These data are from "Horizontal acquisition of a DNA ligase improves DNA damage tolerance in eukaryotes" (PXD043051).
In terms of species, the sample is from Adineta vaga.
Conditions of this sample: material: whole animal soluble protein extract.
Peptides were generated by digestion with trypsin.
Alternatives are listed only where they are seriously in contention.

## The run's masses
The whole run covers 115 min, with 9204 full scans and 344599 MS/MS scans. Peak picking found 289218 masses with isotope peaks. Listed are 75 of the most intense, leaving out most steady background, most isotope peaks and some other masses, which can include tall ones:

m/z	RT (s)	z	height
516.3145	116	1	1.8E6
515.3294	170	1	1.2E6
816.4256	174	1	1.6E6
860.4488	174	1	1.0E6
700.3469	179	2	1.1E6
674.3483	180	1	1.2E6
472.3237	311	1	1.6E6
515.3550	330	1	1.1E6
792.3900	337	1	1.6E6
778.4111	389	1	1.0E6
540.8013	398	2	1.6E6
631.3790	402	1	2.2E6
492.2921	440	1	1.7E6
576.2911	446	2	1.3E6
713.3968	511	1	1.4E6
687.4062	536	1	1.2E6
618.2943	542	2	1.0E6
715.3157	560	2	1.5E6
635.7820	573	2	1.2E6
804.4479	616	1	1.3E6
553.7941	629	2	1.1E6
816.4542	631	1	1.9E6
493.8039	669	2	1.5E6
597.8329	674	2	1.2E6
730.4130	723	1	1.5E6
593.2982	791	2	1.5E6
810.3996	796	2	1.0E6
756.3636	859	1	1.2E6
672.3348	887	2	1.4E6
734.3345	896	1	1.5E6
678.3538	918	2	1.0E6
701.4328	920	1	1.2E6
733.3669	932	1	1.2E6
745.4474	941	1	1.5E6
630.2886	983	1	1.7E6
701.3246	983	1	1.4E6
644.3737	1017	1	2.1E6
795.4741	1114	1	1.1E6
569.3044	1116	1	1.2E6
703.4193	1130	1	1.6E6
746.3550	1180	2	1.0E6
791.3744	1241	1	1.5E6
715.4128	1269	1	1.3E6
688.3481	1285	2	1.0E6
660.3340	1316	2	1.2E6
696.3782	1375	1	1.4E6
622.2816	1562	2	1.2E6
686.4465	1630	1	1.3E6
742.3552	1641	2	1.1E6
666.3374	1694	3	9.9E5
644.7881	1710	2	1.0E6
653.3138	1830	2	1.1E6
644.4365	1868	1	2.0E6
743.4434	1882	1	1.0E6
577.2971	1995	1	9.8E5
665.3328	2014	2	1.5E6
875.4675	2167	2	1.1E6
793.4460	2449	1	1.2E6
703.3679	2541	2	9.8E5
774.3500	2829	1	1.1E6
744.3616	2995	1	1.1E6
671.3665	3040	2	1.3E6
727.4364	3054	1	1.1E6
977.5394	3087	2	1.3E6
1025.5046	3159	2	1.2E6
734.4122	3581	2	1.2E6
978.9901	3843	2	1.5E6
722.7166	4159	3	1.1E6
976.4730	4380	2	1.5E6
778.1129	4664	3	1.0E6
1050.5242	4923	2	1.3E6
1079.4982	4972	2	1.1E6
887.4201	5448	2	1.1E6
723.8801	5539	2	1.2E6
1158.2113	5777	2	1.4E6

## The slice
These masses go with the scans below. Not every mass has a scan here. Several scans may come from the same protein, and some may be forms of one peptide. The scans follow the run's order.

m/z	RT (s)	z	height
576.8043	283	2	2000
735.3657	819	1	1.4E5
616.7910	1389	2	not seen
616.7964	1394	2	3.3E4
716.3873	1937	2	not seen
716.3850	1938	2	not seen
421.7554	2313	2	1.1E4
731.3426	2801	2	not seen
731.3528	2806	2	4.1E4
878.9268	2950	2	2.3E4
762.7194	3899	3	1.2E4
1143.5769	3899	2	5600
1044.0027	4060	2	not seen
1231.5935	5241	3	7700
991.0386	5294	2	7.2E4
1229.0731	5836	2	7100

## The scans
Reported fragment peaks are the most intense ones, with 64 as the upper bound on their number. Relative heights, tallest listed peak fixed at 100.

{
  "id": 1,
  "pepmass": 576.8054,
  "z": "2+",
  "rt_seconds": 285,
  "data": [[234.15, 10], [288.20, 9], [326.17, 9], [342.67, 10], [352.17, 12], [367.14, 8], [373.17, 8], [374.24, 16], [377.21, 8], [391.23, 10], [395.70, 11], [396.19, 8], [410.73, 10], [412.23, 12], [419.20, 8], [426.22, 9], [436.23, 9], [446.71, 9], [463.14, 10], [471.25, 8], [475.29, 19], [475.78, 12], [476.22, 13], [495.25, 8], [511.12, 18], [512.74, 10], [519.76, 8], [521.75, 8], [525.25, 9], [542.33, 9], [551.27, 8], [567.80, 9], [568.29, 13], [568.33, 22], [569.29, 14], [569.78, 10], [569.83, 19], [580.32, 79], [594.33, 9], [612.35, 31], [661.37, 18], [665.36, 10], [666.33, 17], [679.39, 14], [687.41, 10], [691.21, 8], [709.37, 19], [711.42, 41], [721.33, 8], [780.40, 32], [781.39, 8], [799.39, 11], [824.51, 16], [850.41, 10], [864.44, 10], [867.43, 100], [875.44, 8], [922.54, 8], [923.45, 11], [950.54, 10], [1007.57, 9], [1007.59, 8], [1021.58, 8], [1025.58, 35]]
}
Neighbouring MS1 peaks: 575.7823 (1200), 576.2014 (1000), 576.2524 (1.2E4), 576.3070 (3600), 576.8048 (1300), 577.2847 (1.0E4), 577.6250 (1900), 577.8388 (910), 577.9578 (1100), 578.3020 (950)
Fragment annotation: 412.23 [y3]; 580.32 [y5]; 709.37 [y6]; 780.40 [y7]; 867.43 [y8]; 850.41 [y8-NH3]; 567.80 [precursor-H2O 2+]; 568.29 [precursor-NH3 2+]
Possible peptides:
1. TAISAEPAQHK: very high
From: cGMP-dependent protein kinase (EDS130_LOCUS3795, A0A813RC32, Adineta ricciae)

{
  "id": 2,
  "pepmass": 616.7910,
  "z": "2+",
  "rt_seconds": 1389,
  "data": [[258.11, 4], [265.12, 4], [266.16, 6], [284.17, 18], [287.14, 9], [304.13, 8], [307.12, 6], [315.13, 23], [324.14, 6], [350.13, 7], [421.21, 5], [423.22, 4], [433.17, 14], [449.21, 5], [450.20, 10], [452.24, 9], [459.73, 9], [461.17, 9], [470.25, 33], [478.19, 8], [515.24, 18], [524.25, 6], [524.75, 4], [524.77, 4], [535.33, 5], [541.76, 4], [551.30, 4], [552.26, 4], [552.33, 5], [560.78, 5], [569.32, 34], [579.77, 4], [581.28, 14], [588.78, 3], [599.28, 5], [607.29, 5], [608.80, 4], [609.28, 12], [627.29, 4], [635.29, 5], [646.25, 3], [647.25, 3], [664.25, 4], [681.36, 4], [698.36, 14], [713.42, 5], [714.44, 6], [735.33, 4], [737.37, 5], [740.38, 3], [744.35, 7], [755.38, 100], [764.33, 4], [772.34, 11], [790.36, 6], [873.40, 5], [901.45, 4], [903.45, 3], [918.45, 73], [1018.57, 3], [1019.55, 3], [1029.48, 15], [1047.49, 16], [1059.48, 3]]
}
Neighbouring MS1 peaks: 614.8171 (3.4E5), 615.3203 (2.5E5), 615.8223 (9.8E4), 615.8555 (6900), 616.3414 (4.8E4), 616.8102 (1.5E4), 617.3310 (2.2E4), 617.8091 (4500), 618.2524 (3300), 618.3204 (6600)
Fragment annotation: 284.17 [y2]; 470.25 [y3]; 569.32 [y4]; 698.36 [y5]; 755.38 [y6]; 918.45 [y7]; 459.73 [y7 2+]; 1047.49 [y8]; 524.25 [y8 2+]; 315.13 [b4]; 478.19 [b5]; 664.25 [b7]; 266.16 [y2-H2O]; 452.24 [y3-H2O]; 551.30 [y4-H2O]; 737.37 [y6-H2O]; 1029.48 [y8-H2O]; 515.24 [y8-H2O 2+]; 579.77 [y10-NH3 2+]; 646.25 [b7-H2O]; 287.14 [a4]; 258.11 [int. GAE]; 324.14 [int. WH]; 350.13 [int. EYG]; 423.22 [int. VWH]; 552.26 [int. EVWH]
Possible peptides:
1. GGAEYGEVWHK: very high
From: Prolyl endopeptidase (EDS130_LOCUS21289, A0A814PLX4, Adineta ricciae)

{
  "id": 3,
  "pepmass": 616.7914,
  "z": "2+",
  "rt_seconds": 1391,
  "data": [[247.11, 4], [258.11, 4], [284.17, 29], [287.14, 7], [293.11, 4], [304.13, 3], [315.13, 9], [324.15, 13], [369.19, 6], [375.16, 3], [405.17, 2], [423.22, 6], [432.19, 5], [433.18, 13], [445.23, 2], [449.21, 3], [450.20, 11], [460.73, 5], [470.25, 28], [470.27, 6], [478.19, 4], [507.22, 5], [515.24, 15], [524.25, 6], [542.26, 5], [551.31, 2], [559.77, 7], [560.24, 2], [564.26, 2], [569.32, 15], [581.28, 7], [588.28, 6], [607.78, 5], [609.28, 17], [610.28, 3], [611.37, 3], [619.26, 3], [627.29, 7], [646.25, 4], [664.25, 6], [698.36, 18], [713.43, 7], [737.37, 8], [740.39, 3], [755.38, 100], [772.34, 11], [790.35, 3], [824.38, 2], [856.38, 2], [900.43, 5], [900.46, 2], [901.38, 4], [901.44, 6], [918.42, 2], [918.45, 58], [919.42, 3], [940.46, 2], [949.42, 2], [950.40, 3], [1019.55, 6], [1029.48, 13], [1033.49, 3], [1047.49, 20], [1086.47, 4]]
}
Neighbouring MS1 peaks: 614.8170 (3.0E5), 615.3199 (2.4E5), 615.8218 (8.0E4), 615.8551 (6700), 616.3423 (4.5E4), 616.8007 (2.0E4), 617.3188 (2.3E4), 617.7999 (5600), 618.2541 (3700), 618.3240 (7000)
Same precursor as scan 2 and at about the same time. Recurring here: that scan's y2, y3, y4, y5, y6, y7, y8 and y8 2+.
Fragment annotation: 284.17 [y2]; 470.25 [y3]; 569.32 [y4]; 698.36 [y5]; 755.38 [y6]; 918.45 [y7]; 1047.49 [y8]; 524.25 [y8 2+]; 559.77 [y9 2+]; 588.28 [y10 2+]; 315.13 [b4]; 478.19 [b5]; 664.25 [b7]; 1086.47 [b10]; 551.31 [y4-H2O]; 737.37 [y6-H2O]; 369.19 [y6-H2O 2+]; 900.43 [y7-H2O]; 1029.48 [y8-H2O]; 515.24 [y8-H2O 2+]; 646.25 [b7-H2O]; 287.14 [a4]; 450.20 [a5]; 607.78 [precursor-H2O 2+]; 258.11 [int. GAE]; 293.11 [int. EY]; 324.15 [int. WH]; 423.22 [int. VWH]; 449.21 [int. YGEV]; 901.44 [y7-H2O isotope]
Possible peptides:
1. GGAEYGEVWHK: very high
From: Prolyl endopeptidase (EDS130_LOCUS21289, A0A814PLX4, Adineta ricciae)

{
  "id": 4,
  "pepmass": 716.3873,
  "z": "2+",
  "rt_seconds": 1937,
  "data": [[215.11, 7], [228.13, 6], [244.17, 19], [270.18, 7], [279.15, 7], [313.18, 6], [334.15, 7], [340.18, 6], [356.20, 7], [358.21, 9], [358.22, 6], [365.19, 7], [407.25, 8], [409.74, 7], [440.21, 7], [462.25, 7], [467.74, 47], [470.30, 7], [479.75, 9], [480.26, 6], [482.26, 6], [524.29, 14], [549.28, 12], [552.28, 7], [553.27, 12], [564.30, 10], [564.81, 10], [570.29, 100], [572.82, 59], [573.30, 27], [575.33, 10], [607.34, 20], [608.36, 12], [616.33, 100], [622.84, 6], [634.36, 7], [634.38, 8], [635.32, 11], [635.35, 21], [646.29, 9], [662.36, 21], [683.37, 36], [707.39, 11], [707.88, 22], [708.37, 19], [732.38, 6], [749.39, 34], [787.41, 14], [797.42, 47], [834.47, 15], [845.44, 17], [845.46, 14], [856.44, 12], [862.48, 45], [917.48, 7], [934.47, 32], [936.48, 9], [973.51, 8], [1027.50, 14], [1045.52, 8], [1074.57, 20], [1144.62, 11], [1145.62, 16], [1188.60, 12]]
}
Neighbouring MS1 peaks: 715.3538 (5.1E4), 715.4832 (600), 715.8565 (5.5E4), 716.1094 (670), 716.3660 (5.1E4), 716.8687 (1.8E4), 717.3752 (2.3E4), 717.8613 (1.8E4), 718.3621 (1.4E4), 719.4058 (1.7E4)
Fragment annotation: 244.17 [y2]; 358.21 [y3]; 570.29 [y5]; 683.37 [y6]; 797.42 [y7]; 934.47 [y8]; 467.74 [y8 2+]; 524.29 [y9 2+]; 1144.62 [y10]; 572.82 [y10 2+]; 616.33 [y11 2+]; 635.35 [b6]; 749.39 [b7]; 862.48 [b8]; 480.26 [b9 2+]; 1074.57 [b10]; 1188.60 [b11]; 553.27 [y5-NH3]; 564.30 [y10-NH3 2+]; 732.38 [b7-NH3]; 845.46 [b8-NH3]; 707.39 [precursor-H2O 2+]; 707.88 [precursor-NH3 2+]; 228.13 [int. NI]; 365.19 [int. LHN]; 440.21 [int. NIPN(deam)]; 564.81 [y10-NH3 2+ isotope]
Possible peptides:
1. SISPLHNIPN(deam)NPK: high
From: Prolyl endopeptidase (EDS130_LOCUS21289, A0A814PLX4, Adineta ricciae)

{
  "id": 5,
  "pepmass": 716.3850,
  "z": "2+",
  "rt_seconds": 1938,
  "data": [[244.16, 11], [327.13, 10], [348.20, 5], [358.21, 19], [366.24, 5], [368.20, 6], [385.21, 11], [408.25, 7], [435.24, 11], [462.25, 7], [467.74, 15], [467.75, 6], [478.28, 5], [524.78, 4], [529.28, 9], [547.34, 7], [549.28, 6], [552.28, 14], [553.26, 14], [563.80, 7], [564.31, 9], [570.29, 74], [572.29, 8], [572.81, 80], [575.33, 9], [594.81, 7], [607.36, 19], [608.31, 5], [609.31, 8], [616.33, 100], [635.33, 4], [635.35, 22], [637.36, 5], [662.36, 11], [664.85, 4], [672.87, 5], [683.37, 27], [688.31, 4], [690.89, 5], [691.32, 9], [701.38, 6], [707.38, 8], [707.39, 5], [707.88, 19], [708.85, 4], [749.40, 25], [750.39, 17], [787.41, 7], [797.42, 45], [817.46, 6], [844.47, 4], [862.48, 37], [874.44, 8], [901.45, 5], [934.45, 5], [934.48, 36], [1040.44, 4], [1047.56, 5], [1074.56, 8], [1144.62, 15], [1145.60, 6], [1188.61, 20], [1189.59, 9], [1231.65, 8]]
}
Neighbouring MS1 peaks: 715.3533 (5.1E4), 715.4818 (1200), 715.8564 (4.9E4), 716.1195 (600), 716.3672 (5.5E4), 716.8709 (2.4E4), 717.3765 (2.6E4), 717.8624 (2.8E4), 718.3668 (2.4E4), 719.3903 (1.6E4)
The same precursor as scan 4 and at about the same time. Recurring here: scan 4's y5, y6, y7, y8, y8 2+, y10, y10 2+ and y11 2+.
Fragment annotation: 244.16 [y2]; 358.21 [y3]; 570.29 [y5]; 683.37 [y6]; 797.42 [y7]; 934.48 [y8]; 467.74 [y8 2+]; 1047.56 [y9]; 1144.62 [y10]; 572.81 [y10 2+]; 1231.65 [y11]; 616.33 [y11 2+]; 672.87 [y12 2+]; 385.21 [b4]; 635.35 [b6]; 749.40 [b7]; 862.48 [b8]; 1074.56 [b10]; 1188.61 [b11]; 594.81 [b11 2+]; 553.26 [y5-NH3]; 844.47 [b8-H2O]; 607.36 [a6]; 707.38 [precursor-H2O 2+]; 707.88 [precursor-NH3 2+]; 327.13 [int. PN(deam)N]; 348.20 [int. PLH]; 435.24 [int. SPLH]; 462.25 [int. PLHN]; 478.28 [int. LHNI]; 575.33 [int. PLHNI]
Possible peptides:
1. SISPLHNIPN(deam)NPK: high
From: Prolyl endopeptidase (EDS130_LOCUS21289, A0A814PLX4, Adineta ricciae)

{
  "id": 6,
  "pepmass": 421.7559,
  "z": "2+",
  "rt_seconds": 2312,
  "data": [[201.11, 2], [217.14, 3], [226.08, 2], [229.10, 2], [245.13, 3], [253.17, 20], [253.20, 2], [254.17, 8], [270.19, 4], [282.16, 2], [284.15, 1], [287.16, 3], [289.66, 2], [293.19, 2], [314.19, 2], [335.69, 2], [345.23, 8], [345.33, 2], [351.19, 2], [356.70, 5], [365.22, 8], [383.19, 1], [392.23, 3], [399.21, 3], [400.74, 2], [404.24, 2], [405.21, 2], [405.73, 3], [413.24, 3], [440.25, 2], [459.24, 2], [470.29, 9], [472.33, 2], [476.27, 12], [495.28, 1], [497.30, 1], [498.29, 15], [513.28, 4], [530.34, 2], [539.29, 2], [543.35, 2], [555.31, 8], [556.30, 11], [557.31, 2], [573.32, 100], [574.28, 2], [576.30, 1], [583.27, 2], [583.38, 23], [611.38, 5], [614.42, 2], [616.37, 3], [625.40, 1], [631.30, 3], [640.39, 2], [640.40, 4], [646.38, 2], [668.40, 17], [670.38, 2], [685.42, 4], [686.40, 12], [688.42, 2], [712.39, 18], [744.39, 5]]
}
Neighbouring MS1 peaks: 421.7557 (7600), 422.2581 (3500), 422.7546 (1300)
Fragment annotation: 476.27 [y4]; 573.32 [y5]; 287.16 [y5 2+]; 686.40 [y6]; 270.19 [b2]; 668.40 [b6]; 459.24 [y4-NH3]; 556.30 [y5-NH3]; 253.17 [b2-NH3]; 640.40 [a6]; 413.24 [precursor-NH3 2+]
Possible peptides:
1. RIPLGMR: very low
From: DYW domain-containing protein (EDS130_LOCUS35463, A0A815K5D4, Adineta ricciae), if the peptide is right

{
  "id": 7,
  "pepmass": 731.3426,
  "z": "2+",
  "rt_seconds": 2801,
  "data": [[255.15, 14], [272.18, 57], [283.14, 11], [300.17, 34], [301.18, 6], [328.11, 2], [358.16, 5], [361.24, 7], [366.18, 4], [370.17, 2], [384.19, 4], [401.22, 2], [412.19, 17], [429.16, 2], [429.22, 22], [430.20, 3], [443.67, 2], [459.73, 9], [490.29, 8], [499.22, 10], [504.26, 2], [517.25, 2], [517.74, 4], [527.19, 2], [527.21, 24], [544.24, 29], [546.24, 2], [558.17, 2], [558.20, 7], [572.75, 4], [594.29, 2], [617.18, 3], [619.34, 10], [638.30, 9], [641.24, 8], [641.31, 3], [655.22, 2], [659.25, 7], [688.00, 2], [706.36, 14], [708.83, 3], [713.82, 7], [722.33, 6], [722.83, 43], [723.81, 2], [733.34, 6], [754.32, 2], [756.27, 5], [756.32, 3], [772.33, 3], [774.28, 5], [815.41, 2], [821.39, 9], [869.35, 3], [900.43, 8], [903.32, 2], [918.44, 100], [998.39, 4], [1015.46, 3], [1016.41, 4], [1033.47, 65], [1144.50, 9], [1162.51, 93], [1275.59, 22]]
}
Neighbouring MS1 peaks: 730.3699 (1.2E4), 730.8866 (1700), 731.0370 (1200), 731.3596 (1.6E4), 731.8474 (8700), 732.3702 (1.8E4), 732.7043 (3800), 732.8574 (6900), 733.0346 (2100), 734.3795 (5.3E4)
Fragment annotation: -
Possible peptides: unidentified

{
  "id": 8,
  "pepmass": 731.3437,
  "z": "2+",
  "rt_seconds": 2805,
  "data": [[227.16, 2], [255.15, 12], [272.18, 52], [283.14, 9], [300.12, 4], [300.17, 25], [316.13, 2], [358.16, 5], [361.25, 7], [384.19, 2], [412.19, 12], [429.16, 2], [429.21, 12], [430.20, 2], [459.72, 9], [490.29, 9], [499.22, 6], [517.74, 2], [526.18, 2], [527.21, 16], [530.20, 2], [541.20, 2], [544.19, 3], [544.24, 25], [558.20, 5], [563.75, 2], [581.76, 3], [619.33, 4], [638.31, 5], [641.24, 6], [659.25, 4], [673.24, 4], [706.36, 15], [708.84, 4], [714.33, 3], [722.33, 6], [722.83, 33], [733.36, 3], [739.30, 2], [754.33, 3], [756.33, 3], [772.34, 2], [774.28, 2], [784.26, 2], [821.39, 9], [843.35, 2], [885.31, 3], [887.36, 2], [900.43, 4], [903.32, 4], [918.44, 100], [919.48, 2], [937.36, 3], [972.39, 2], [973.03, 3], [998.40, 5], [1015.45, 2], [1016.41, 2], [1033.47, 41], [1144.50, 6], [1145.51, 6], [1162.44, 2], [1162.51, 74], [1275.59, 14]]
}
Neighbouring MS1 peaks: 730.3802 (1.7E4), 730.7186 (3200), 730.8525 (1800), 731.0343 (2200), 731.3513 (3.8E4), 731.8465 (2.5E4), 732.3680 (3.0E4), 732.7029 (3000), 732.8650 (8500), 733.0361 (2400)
Fragment annotation: -
Possible peptides: unassigned

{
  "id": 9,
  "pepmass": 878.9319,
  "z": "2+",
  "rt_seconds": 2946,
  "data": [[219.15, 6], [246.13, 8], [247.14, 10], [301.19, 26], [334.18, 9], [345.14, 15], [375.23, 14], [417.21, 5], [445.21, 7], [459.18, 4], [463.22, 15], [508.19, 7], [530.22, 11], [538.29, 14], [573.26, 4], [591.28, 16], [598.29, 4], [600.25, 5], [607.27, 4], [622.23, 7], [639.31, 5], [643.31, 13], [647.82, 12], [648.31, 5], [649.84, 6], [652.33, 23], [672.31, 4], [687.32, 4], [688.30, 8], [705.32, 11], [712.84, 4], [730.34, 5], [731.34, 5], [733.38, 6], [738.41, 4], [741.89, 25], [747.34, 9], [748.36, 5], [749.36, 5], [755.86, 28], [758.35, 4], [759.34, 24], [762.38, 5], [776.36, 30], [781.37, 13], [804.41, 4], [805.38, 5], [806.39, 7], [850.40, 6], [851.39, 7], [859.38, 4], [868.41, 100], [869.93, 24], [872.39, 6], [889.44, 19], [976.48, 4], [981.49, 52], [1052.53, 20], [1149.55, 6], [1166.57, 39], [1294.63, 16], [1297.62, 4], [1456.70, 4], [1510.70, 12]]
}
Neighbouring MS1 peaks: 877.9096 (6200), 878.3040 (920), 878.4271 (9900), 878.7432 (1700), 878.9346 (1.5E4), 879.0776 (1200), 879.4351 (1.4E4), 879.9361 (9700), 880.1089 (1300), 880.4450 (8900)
Fragment annotation: 375.23 [y3]; 538.29 [y4]; 781.37 [y6]; 868.41 [y7]; 981.49 [y8]; 1052.53 [y9]; 1166.57 [y10]; 1294.63 [y11]; 647.82 [y11 2+]; 1510.70 [y13]; 755.86 [y13 2+]; 805.38 [y14 2+]; 247.14 [b2]; 334.18 [b3]; 463.22 [b4]; 591.28 [b5]; 705.32 [b6]; 776.36 [b7]; 889.44 [b8]; 976.48 [b9]; 850.40 [y7-H2O]; 1149.55 [y10-NH3]; 639.31 [y11-NH3 2+]; 747.34 [y13-NH3 2+]; 445.21 [b4-H2O]; 573.26 [b5-H2O]; 687.32 [b6-H2O]; 688.30 [b6-NH3]; 758.35 [b7-H2O]; 759.34 [b7-NH3]; 219.15 [a2]; 748.36 [a7]; 869.93 [precursor-H2O 2+]; 345.14 [int. SEQ]; 459.18 [int. SEQN]
Possible peptides:
1. FVSEQNAISQDYLN(deam)K: high
From: Prolyl endopeptidase (EDS130_LOCUS21289, A0A814PLX4, Adineta ricciae)

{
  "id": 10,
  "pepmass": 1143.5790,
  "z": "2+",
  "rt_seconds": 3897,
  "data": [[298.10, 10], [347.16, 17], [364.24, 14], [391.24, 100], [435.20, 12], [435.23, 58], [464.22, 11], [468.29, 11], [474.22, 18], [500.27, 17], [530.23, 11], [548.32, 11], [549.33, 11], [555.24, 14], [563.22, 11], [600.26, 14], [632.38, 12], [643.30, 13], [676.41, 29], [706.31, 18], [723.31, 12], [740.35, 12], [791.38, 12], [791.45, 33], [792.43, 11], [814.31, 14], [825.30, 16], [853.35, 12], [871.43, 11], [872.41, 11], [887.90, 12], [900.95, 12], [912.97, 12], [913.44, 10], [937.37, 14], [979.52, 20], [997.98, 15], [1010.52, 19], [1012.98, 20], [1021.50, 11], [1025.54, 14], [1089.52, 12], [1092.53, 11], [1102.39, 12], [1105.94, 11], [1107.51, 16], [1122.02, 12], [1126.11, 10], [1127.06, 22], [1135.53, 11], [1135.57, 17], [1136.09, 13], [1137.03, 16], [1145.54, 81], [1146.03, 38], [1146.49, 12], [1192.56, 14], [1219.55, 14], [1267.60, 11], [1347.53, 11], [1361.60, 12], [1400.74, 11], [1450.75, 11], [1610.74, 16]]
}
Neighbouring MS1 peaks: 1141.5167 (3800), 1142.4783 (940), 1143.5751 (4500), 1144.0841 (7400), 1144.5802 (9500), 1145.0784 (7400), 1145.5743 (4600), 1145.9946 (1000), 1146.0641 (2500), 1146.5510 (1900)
Fragment annotation: 435.23 [y3]; 548.32 [y4]; 676.41 [y5]; 791.45 [y6]; 1219.55 [b11]; 1610.74 [b14]; 871.43 [b8-H2O]; 872.41 [b8-NH3]
Possible peptides:
1. FVSEQNAISQDYLN(deam)KIPYR: low
From: Prolyl endopeptidase (EDS130_LOCUS21289, A0A814PLX4, Adineta ricciae), if the peptide is right

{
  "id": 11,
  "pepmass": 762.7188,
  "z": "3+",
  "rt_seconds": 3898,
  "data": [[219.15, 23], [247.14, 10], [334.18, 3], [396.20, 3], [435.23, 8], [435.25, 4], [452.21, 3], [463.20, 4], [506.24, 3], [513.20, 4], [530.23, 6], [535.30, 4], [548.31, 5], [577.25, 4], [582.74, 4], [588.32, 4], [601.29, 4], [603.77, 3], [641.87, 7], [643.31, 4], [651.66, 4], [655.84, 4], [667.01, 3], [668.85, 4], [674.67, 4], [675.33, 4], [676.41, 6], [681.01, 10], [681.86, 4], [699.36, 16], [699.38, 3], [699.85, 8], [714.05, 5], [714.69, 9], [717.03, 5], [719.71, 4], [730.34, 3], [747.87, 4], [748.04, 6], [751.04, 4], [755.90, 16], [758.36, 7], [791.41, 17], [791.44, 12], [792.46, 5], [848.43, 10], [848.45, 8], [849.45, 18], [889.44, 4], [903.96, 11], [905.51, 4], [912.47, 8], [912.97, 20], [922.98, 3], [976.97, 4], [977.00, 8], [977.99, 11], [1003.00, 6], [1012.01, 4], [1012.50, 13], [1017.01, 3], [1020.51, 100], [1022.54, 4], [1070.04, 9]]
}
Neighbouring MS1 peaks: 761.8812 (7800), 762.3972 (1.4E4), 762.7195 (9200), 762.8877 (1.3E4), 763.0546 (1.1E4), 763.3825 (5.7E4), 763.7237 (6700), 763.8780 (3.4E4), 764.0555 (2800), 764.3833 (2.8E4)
Against scan 9, this peptide measures about 529.29 Da heavier. The peaks in common include scan 9's b2, b3 and b8. Shifted by that mass, divided by the ion's charge: scan 9's y11 2+ to 912.47 (y15 2+ here), y13 2+ to 1020.51 (y17 2+ here), y14 2+ to 1070.04 (y18 2+ here).
Fragment annotation: 435.23 [y3]; 548.31 [y4]; 676.41 [y5]; 791.44 [y6]; 655.84 [y10 2+]; 699.36 [y11 2+]; 755.90 [y12 2+]; 791.41 [y13 2+]; 848.43 [y14 2+]; 912.47 [y15 2+]; 977.00 [y16 2+]; 651.66 [y16 3+]; 1020.51 [y17 2+]; 1070.04 [y18 2+]; 247.14 [b2]; 334.18 [b3]; 889.44 [b8]; 903.96 [y15-NH3 2+]; 1012.01 [y17-NH3 2+]; 758.36 [b7-H2O]; 219.15 [a2]
Possible peptides:
1. FVSEQNAISQDYLN(deam)KIPYR: very high
From: Prolyl endopeptidase (EDS130_LOCUS21289, A0A814PLX4, Adineta ricciae)

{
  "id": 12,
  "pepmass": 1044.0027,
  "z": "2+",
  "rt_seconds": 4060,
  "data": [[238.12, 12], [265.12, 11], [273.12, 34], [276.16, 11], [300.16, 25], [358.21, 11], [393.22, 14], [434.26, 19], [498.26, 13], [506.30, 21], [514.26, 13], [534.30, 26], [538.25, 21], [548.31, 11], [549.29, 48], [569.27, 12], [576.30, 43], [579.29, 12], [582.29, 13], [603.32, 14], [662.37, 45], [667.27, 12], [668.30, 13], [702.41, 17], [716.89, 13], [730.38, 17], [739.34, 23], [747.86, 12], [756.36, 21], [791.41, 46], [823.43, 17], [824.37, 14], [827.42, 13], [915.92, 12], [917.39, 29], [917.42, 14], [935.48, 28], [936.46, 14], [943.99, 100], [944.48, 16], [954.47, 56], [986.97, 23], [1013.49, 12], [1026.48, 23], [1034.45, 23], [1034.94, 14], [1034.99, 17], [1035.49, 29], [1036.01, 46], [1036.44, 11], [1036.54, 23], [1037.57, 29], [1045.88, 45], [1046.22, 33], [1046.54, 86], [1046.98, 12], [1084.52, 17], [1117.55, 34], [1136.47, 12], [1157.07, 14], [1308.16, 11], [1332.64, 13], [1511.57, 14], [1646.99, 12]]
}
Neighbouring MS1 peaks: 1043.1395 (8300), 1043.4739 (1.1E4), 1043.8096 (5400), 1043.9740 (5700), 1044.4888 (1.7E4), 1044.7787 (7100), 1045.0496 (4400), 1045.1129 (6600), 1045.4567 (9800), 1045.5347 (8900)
Fragment annotation: 434.26 [y4]; 549.29 [y5]; 662.37 [y6]; 791.41 [y7]; 954.47 [y8]; 1117.55 [y9]; 936.46 [y16 2+]; 986.97 [y17 2+]; 273.12 [b3]; 514.26 [b5]; 756.36 [b7]; 739.34 [b7-NH3]; 1034.99 [precursor-H2O 2+]; 1035.49 [precursor-NH3 2+]
Possible peptides:
1. NTGLQNQDVYYELDSLSK: very high
From: Prolyl endopeptidase (EDS130_LOCUS21289, A0A814PLX4, Adineta ricciae)

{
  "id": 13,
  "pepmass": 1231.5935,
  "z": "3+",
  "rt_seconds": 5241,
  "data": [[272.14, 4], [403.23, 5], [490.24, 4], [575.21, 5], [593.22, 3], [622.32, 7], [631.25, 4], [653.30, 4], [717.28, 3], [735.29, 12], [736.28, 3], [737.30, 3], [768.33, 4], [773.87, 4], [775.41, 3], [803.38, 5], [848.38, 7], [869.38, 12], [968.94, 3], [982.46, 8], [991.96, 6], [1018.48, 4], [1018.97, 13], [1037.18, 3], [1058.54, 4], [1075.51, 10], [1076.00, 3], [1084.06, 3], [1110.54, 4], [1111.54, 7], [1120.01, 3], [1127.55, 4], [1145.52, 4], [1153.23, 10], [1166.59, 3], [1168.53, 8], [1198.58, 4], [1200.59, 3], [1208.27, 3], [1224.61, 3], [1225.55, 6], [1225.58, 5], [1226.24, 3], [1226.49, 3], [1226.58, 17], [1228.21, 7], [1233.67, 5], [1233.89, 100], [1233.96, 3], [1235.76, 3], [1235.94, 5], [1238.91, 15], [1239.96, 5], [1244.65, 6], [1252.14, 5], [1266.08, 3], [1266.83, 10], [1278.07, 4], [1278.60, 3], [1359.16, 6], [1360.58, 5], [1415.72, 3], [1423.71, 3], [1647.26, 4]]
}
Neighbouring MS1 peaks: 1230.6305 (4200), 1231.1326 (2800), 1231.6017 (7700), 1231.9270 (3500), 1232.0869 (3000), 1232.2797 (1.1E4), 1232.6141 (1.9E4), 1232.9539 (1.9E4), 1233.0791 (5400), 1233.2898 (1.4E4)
Fragment annotation: 403.23 [y3]; 775.41 [y6]; 622.32 [y11 2+]; 1359.16 [y24 2+]; 593.22 [b6]; 735.29 [b8]; 848.38 [b9]; 968.94 [b18 2+]; 1018.48 [b19 2+]; 1110.54 [b21 2+]; 1225.55 [b23 2+]; 272.14 [y2-H2O]; 1127.55 [y20-NH3 2+]; 575.21 [b6-H2O]; 717.28 [b8-H2O]; 1225.58 [precursor-H2O 3+]
Possible peptides:
1. GDSFGEAALQSEETRPFNVIADDPNGVTC(cam)LVLDR: high
From: cGMP-dependent protein kinase (EDS130_LOCUS3795, A0A813RC32, Adineta ricciae)

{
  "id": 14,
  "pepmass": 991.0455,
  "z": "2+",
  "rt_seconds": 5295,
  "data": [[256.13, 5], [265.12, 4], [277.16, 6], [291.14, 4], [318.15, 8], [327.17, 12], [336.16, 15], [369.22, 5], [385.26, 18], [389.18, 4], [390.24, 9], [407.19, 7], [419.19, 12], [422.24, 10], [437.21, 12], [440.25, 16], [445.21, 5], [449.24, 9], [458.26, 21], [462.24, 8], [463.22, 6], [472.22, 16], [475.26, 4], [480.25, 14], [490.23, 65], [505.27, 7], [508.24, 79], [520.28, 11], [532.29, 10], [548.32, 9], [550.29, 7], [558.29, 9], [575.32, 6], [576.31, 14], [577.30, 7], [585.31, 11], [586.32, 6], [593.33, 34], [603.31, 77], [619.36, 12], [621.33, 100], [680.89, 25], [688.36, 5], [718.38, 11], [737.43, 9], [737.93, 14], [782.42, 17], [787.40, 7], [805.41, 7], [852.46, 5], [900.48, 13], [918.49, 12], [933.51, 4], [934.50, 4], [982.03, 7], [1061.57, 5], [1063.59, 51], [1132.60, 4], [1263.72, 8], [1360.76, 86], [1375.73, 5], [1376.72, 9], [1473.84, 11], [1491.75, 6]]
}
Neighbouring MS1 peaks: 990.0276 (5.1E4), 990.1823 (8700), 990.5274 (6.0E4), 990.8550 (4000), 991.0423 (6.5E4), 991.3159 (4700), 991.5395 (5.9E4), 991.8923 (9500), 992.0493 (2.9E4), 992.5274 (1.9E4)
Fragment annotation: 385.26 [y3]; 548.32 [y4]; 619.36 [y5]; 782.42 [y6]; 1063.59 [y9]; 1263.72 [y11]; 1360.76 [y12]; 680.89 [y12 2+]; 1473.84 [y13]; 737.43 [y13 2+]; 336.16 [b3]; 437.21 [b4]; 508.24 [b5]; 621.33 [b6]; 718.38 [b7]; 805.41 [b8]; 918.49 [b9]; 318.15 [b3-H2O]; 419.19 [b4-H2O]; 490.23 [b5-H2O]; 603.31 [b6-H2O]; 787.40 [b8-H2O]; 900.48 [b9-H2O]; 480.25 [a5]; 593.33 [a6]; 982.03 [precursor-H2O 2+]; 265.12 [int. YT]; 277.16 [int. LY]; 369.22 [int. ALPS]; 407.19 [int. AYTA]; 449.24 [int. YTAL]; 737.93 [y13 2+ isotope]
Possible peptides:
1. TAYTALPSLPALYAYPLR: very high
From: Coatomer subunit alpha (OKA104_LOCUS36066, A0A819VGF5, Adineta steineri)

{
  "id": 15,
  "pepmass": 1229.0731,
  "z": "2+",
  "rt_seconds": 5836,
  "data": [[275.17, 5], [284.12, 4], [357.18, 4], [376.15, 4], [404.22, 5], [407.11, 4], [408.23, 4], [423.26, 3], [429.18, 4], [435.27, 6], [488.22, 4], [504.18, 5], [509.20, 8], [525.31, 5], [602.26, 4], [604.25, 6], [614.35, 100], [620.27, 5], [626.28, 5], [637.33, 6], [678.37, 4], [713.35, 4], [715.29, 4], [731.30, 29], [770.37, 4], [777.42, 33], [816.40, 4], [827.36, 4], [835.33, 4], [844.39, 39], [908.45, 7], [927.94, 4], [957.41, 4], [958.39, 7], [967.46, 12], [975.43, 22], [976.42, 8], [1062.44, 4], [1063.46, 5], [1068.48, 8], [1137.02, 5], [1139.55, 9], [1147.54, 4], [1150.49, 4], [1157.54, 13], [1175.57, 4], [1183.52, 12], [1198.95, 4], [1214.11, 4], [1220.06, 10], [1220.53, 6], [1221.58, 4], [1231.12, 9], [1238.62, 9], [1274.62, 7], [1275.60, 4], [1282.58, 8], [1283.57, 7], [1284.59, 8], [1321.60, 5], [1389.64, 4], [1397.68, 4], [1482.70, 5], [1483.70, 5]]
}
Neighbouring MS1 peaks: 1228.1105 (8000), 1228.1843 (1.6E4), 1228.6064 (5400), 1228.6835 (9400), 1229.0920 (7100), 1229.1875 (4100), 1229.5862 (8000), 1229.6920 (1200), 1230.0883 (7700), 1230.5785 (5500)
Fragment annotation: 275.17 [y2]; 404.22 [y3]; 614.35 [y5]; 777.42 [y6]; 908.45 [y7]; 1068.48 [y8]; 1183.52 [y9]; 1282.58 [y10]; 927.94 [y15 2+]; 357.18 [b3]; 488.22 [b4]; 731.30 [b6]; 844.39 [b7]; 1062.44 [b9]; 1175.57 [b10]; 1274.62 [b11]; 1389.64 [b12]; 827.36 [b7-NH3]; 1157.54 [b10-H2O]; 816.40 [a7]; 1220.06 [precursor-H2O 2+]; 1220.53 [precursor-NH3 2+]; 407.11 [int. DC(cam)M]; 504.18 [int. EMDQ]
Possible peptides:
1. NLEMDQIM(ox)AIVDC(cam)MYPLEQK: very high
From: a variant or close relative of cGMP-dependent protein kinase (EDS130_LOCUS3795, A0A813RC32, Adineta ricciae)

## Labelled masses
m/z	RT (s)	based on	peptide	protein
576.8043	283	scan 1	TAISAEPAQHK	cGMP-dependent protein kinase (A0A813RC32)
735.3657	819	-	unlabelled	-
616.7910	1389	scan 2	GGAEYGEVWHK	Prolyl endopeptidase (A0A814PLX4)
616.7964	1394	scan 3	GGAEYGEVWHK	Prolyl endopeptidase (A0A814PLX4)
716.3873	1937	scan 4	SISPLHNIPN(deam)NPK	Prolyl endopeptidase (A0A814PLX4)
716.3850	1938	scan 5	SISPLHNIPN(deam)NPK	Prolyl endopeptidase (A0A814PLX4)
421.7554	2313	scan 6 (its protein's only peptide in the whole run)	RIPLGMR (only a guess)	DYW domain-containing protein (A0A815K5D4), if the peptide is right (rests on one peptide)
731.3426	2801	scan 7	unlabelled	-
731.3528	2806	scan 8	unlabelled	-
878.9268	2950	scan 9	FVSEQNAISQDYLN(deam)K	Prolyl endopeptidase (A0A814PLX4)
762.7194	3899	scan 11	FVSEQNAISQDYLN(deam)KIPYR	Prolyl endopeptidase (A0A814PLX4)
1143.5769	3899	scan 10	FVSEQNAISQDYLN(deam)KIPYR (uncertain)	Prolyl endopeptidase (A0A814PLX4), if the peptide is right
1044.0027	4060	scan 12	NTGLQNQDVYYELDSLSK	Prolyl endopeptidase (A0A814PLX4)
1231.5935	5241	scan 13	GDSFGEAALQSEETRPFNVIADDPNGVTC(cam)LVLDR	cGMP-dependent protein kinase (A0A813RC32)
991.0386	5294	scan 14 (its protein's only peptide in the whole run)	TAYTALPSLPALYAYPLR	Coatomer subunit alpha (A0A819VGF5) (rests on one peptide)
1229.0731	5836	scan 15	NLEMDQIM(ox)AIVDC(cam)MYPLEQK	a variant or close relative of cGMP-dependent protein kinase (A0A813RC32)

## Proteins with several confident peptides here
- Scans 1, 13 and 15: 3 peptides of cGMP-dependent protein kinase (EDS130_LOCUS3795, A0A813RC32, Adineta ricciae) or of its close relatives.
- Scans 2, 3, 4, 5, 9, 11 and 12: 5 peptides of Prolyl endopeptidase (EDS130_LOCUS21289, A0A814PLX4, Adineta ricciae). These scans cover residues 45-63, 95-112, 528-538 and 635-647 of its 730 residues. Scan 10 may belong here too.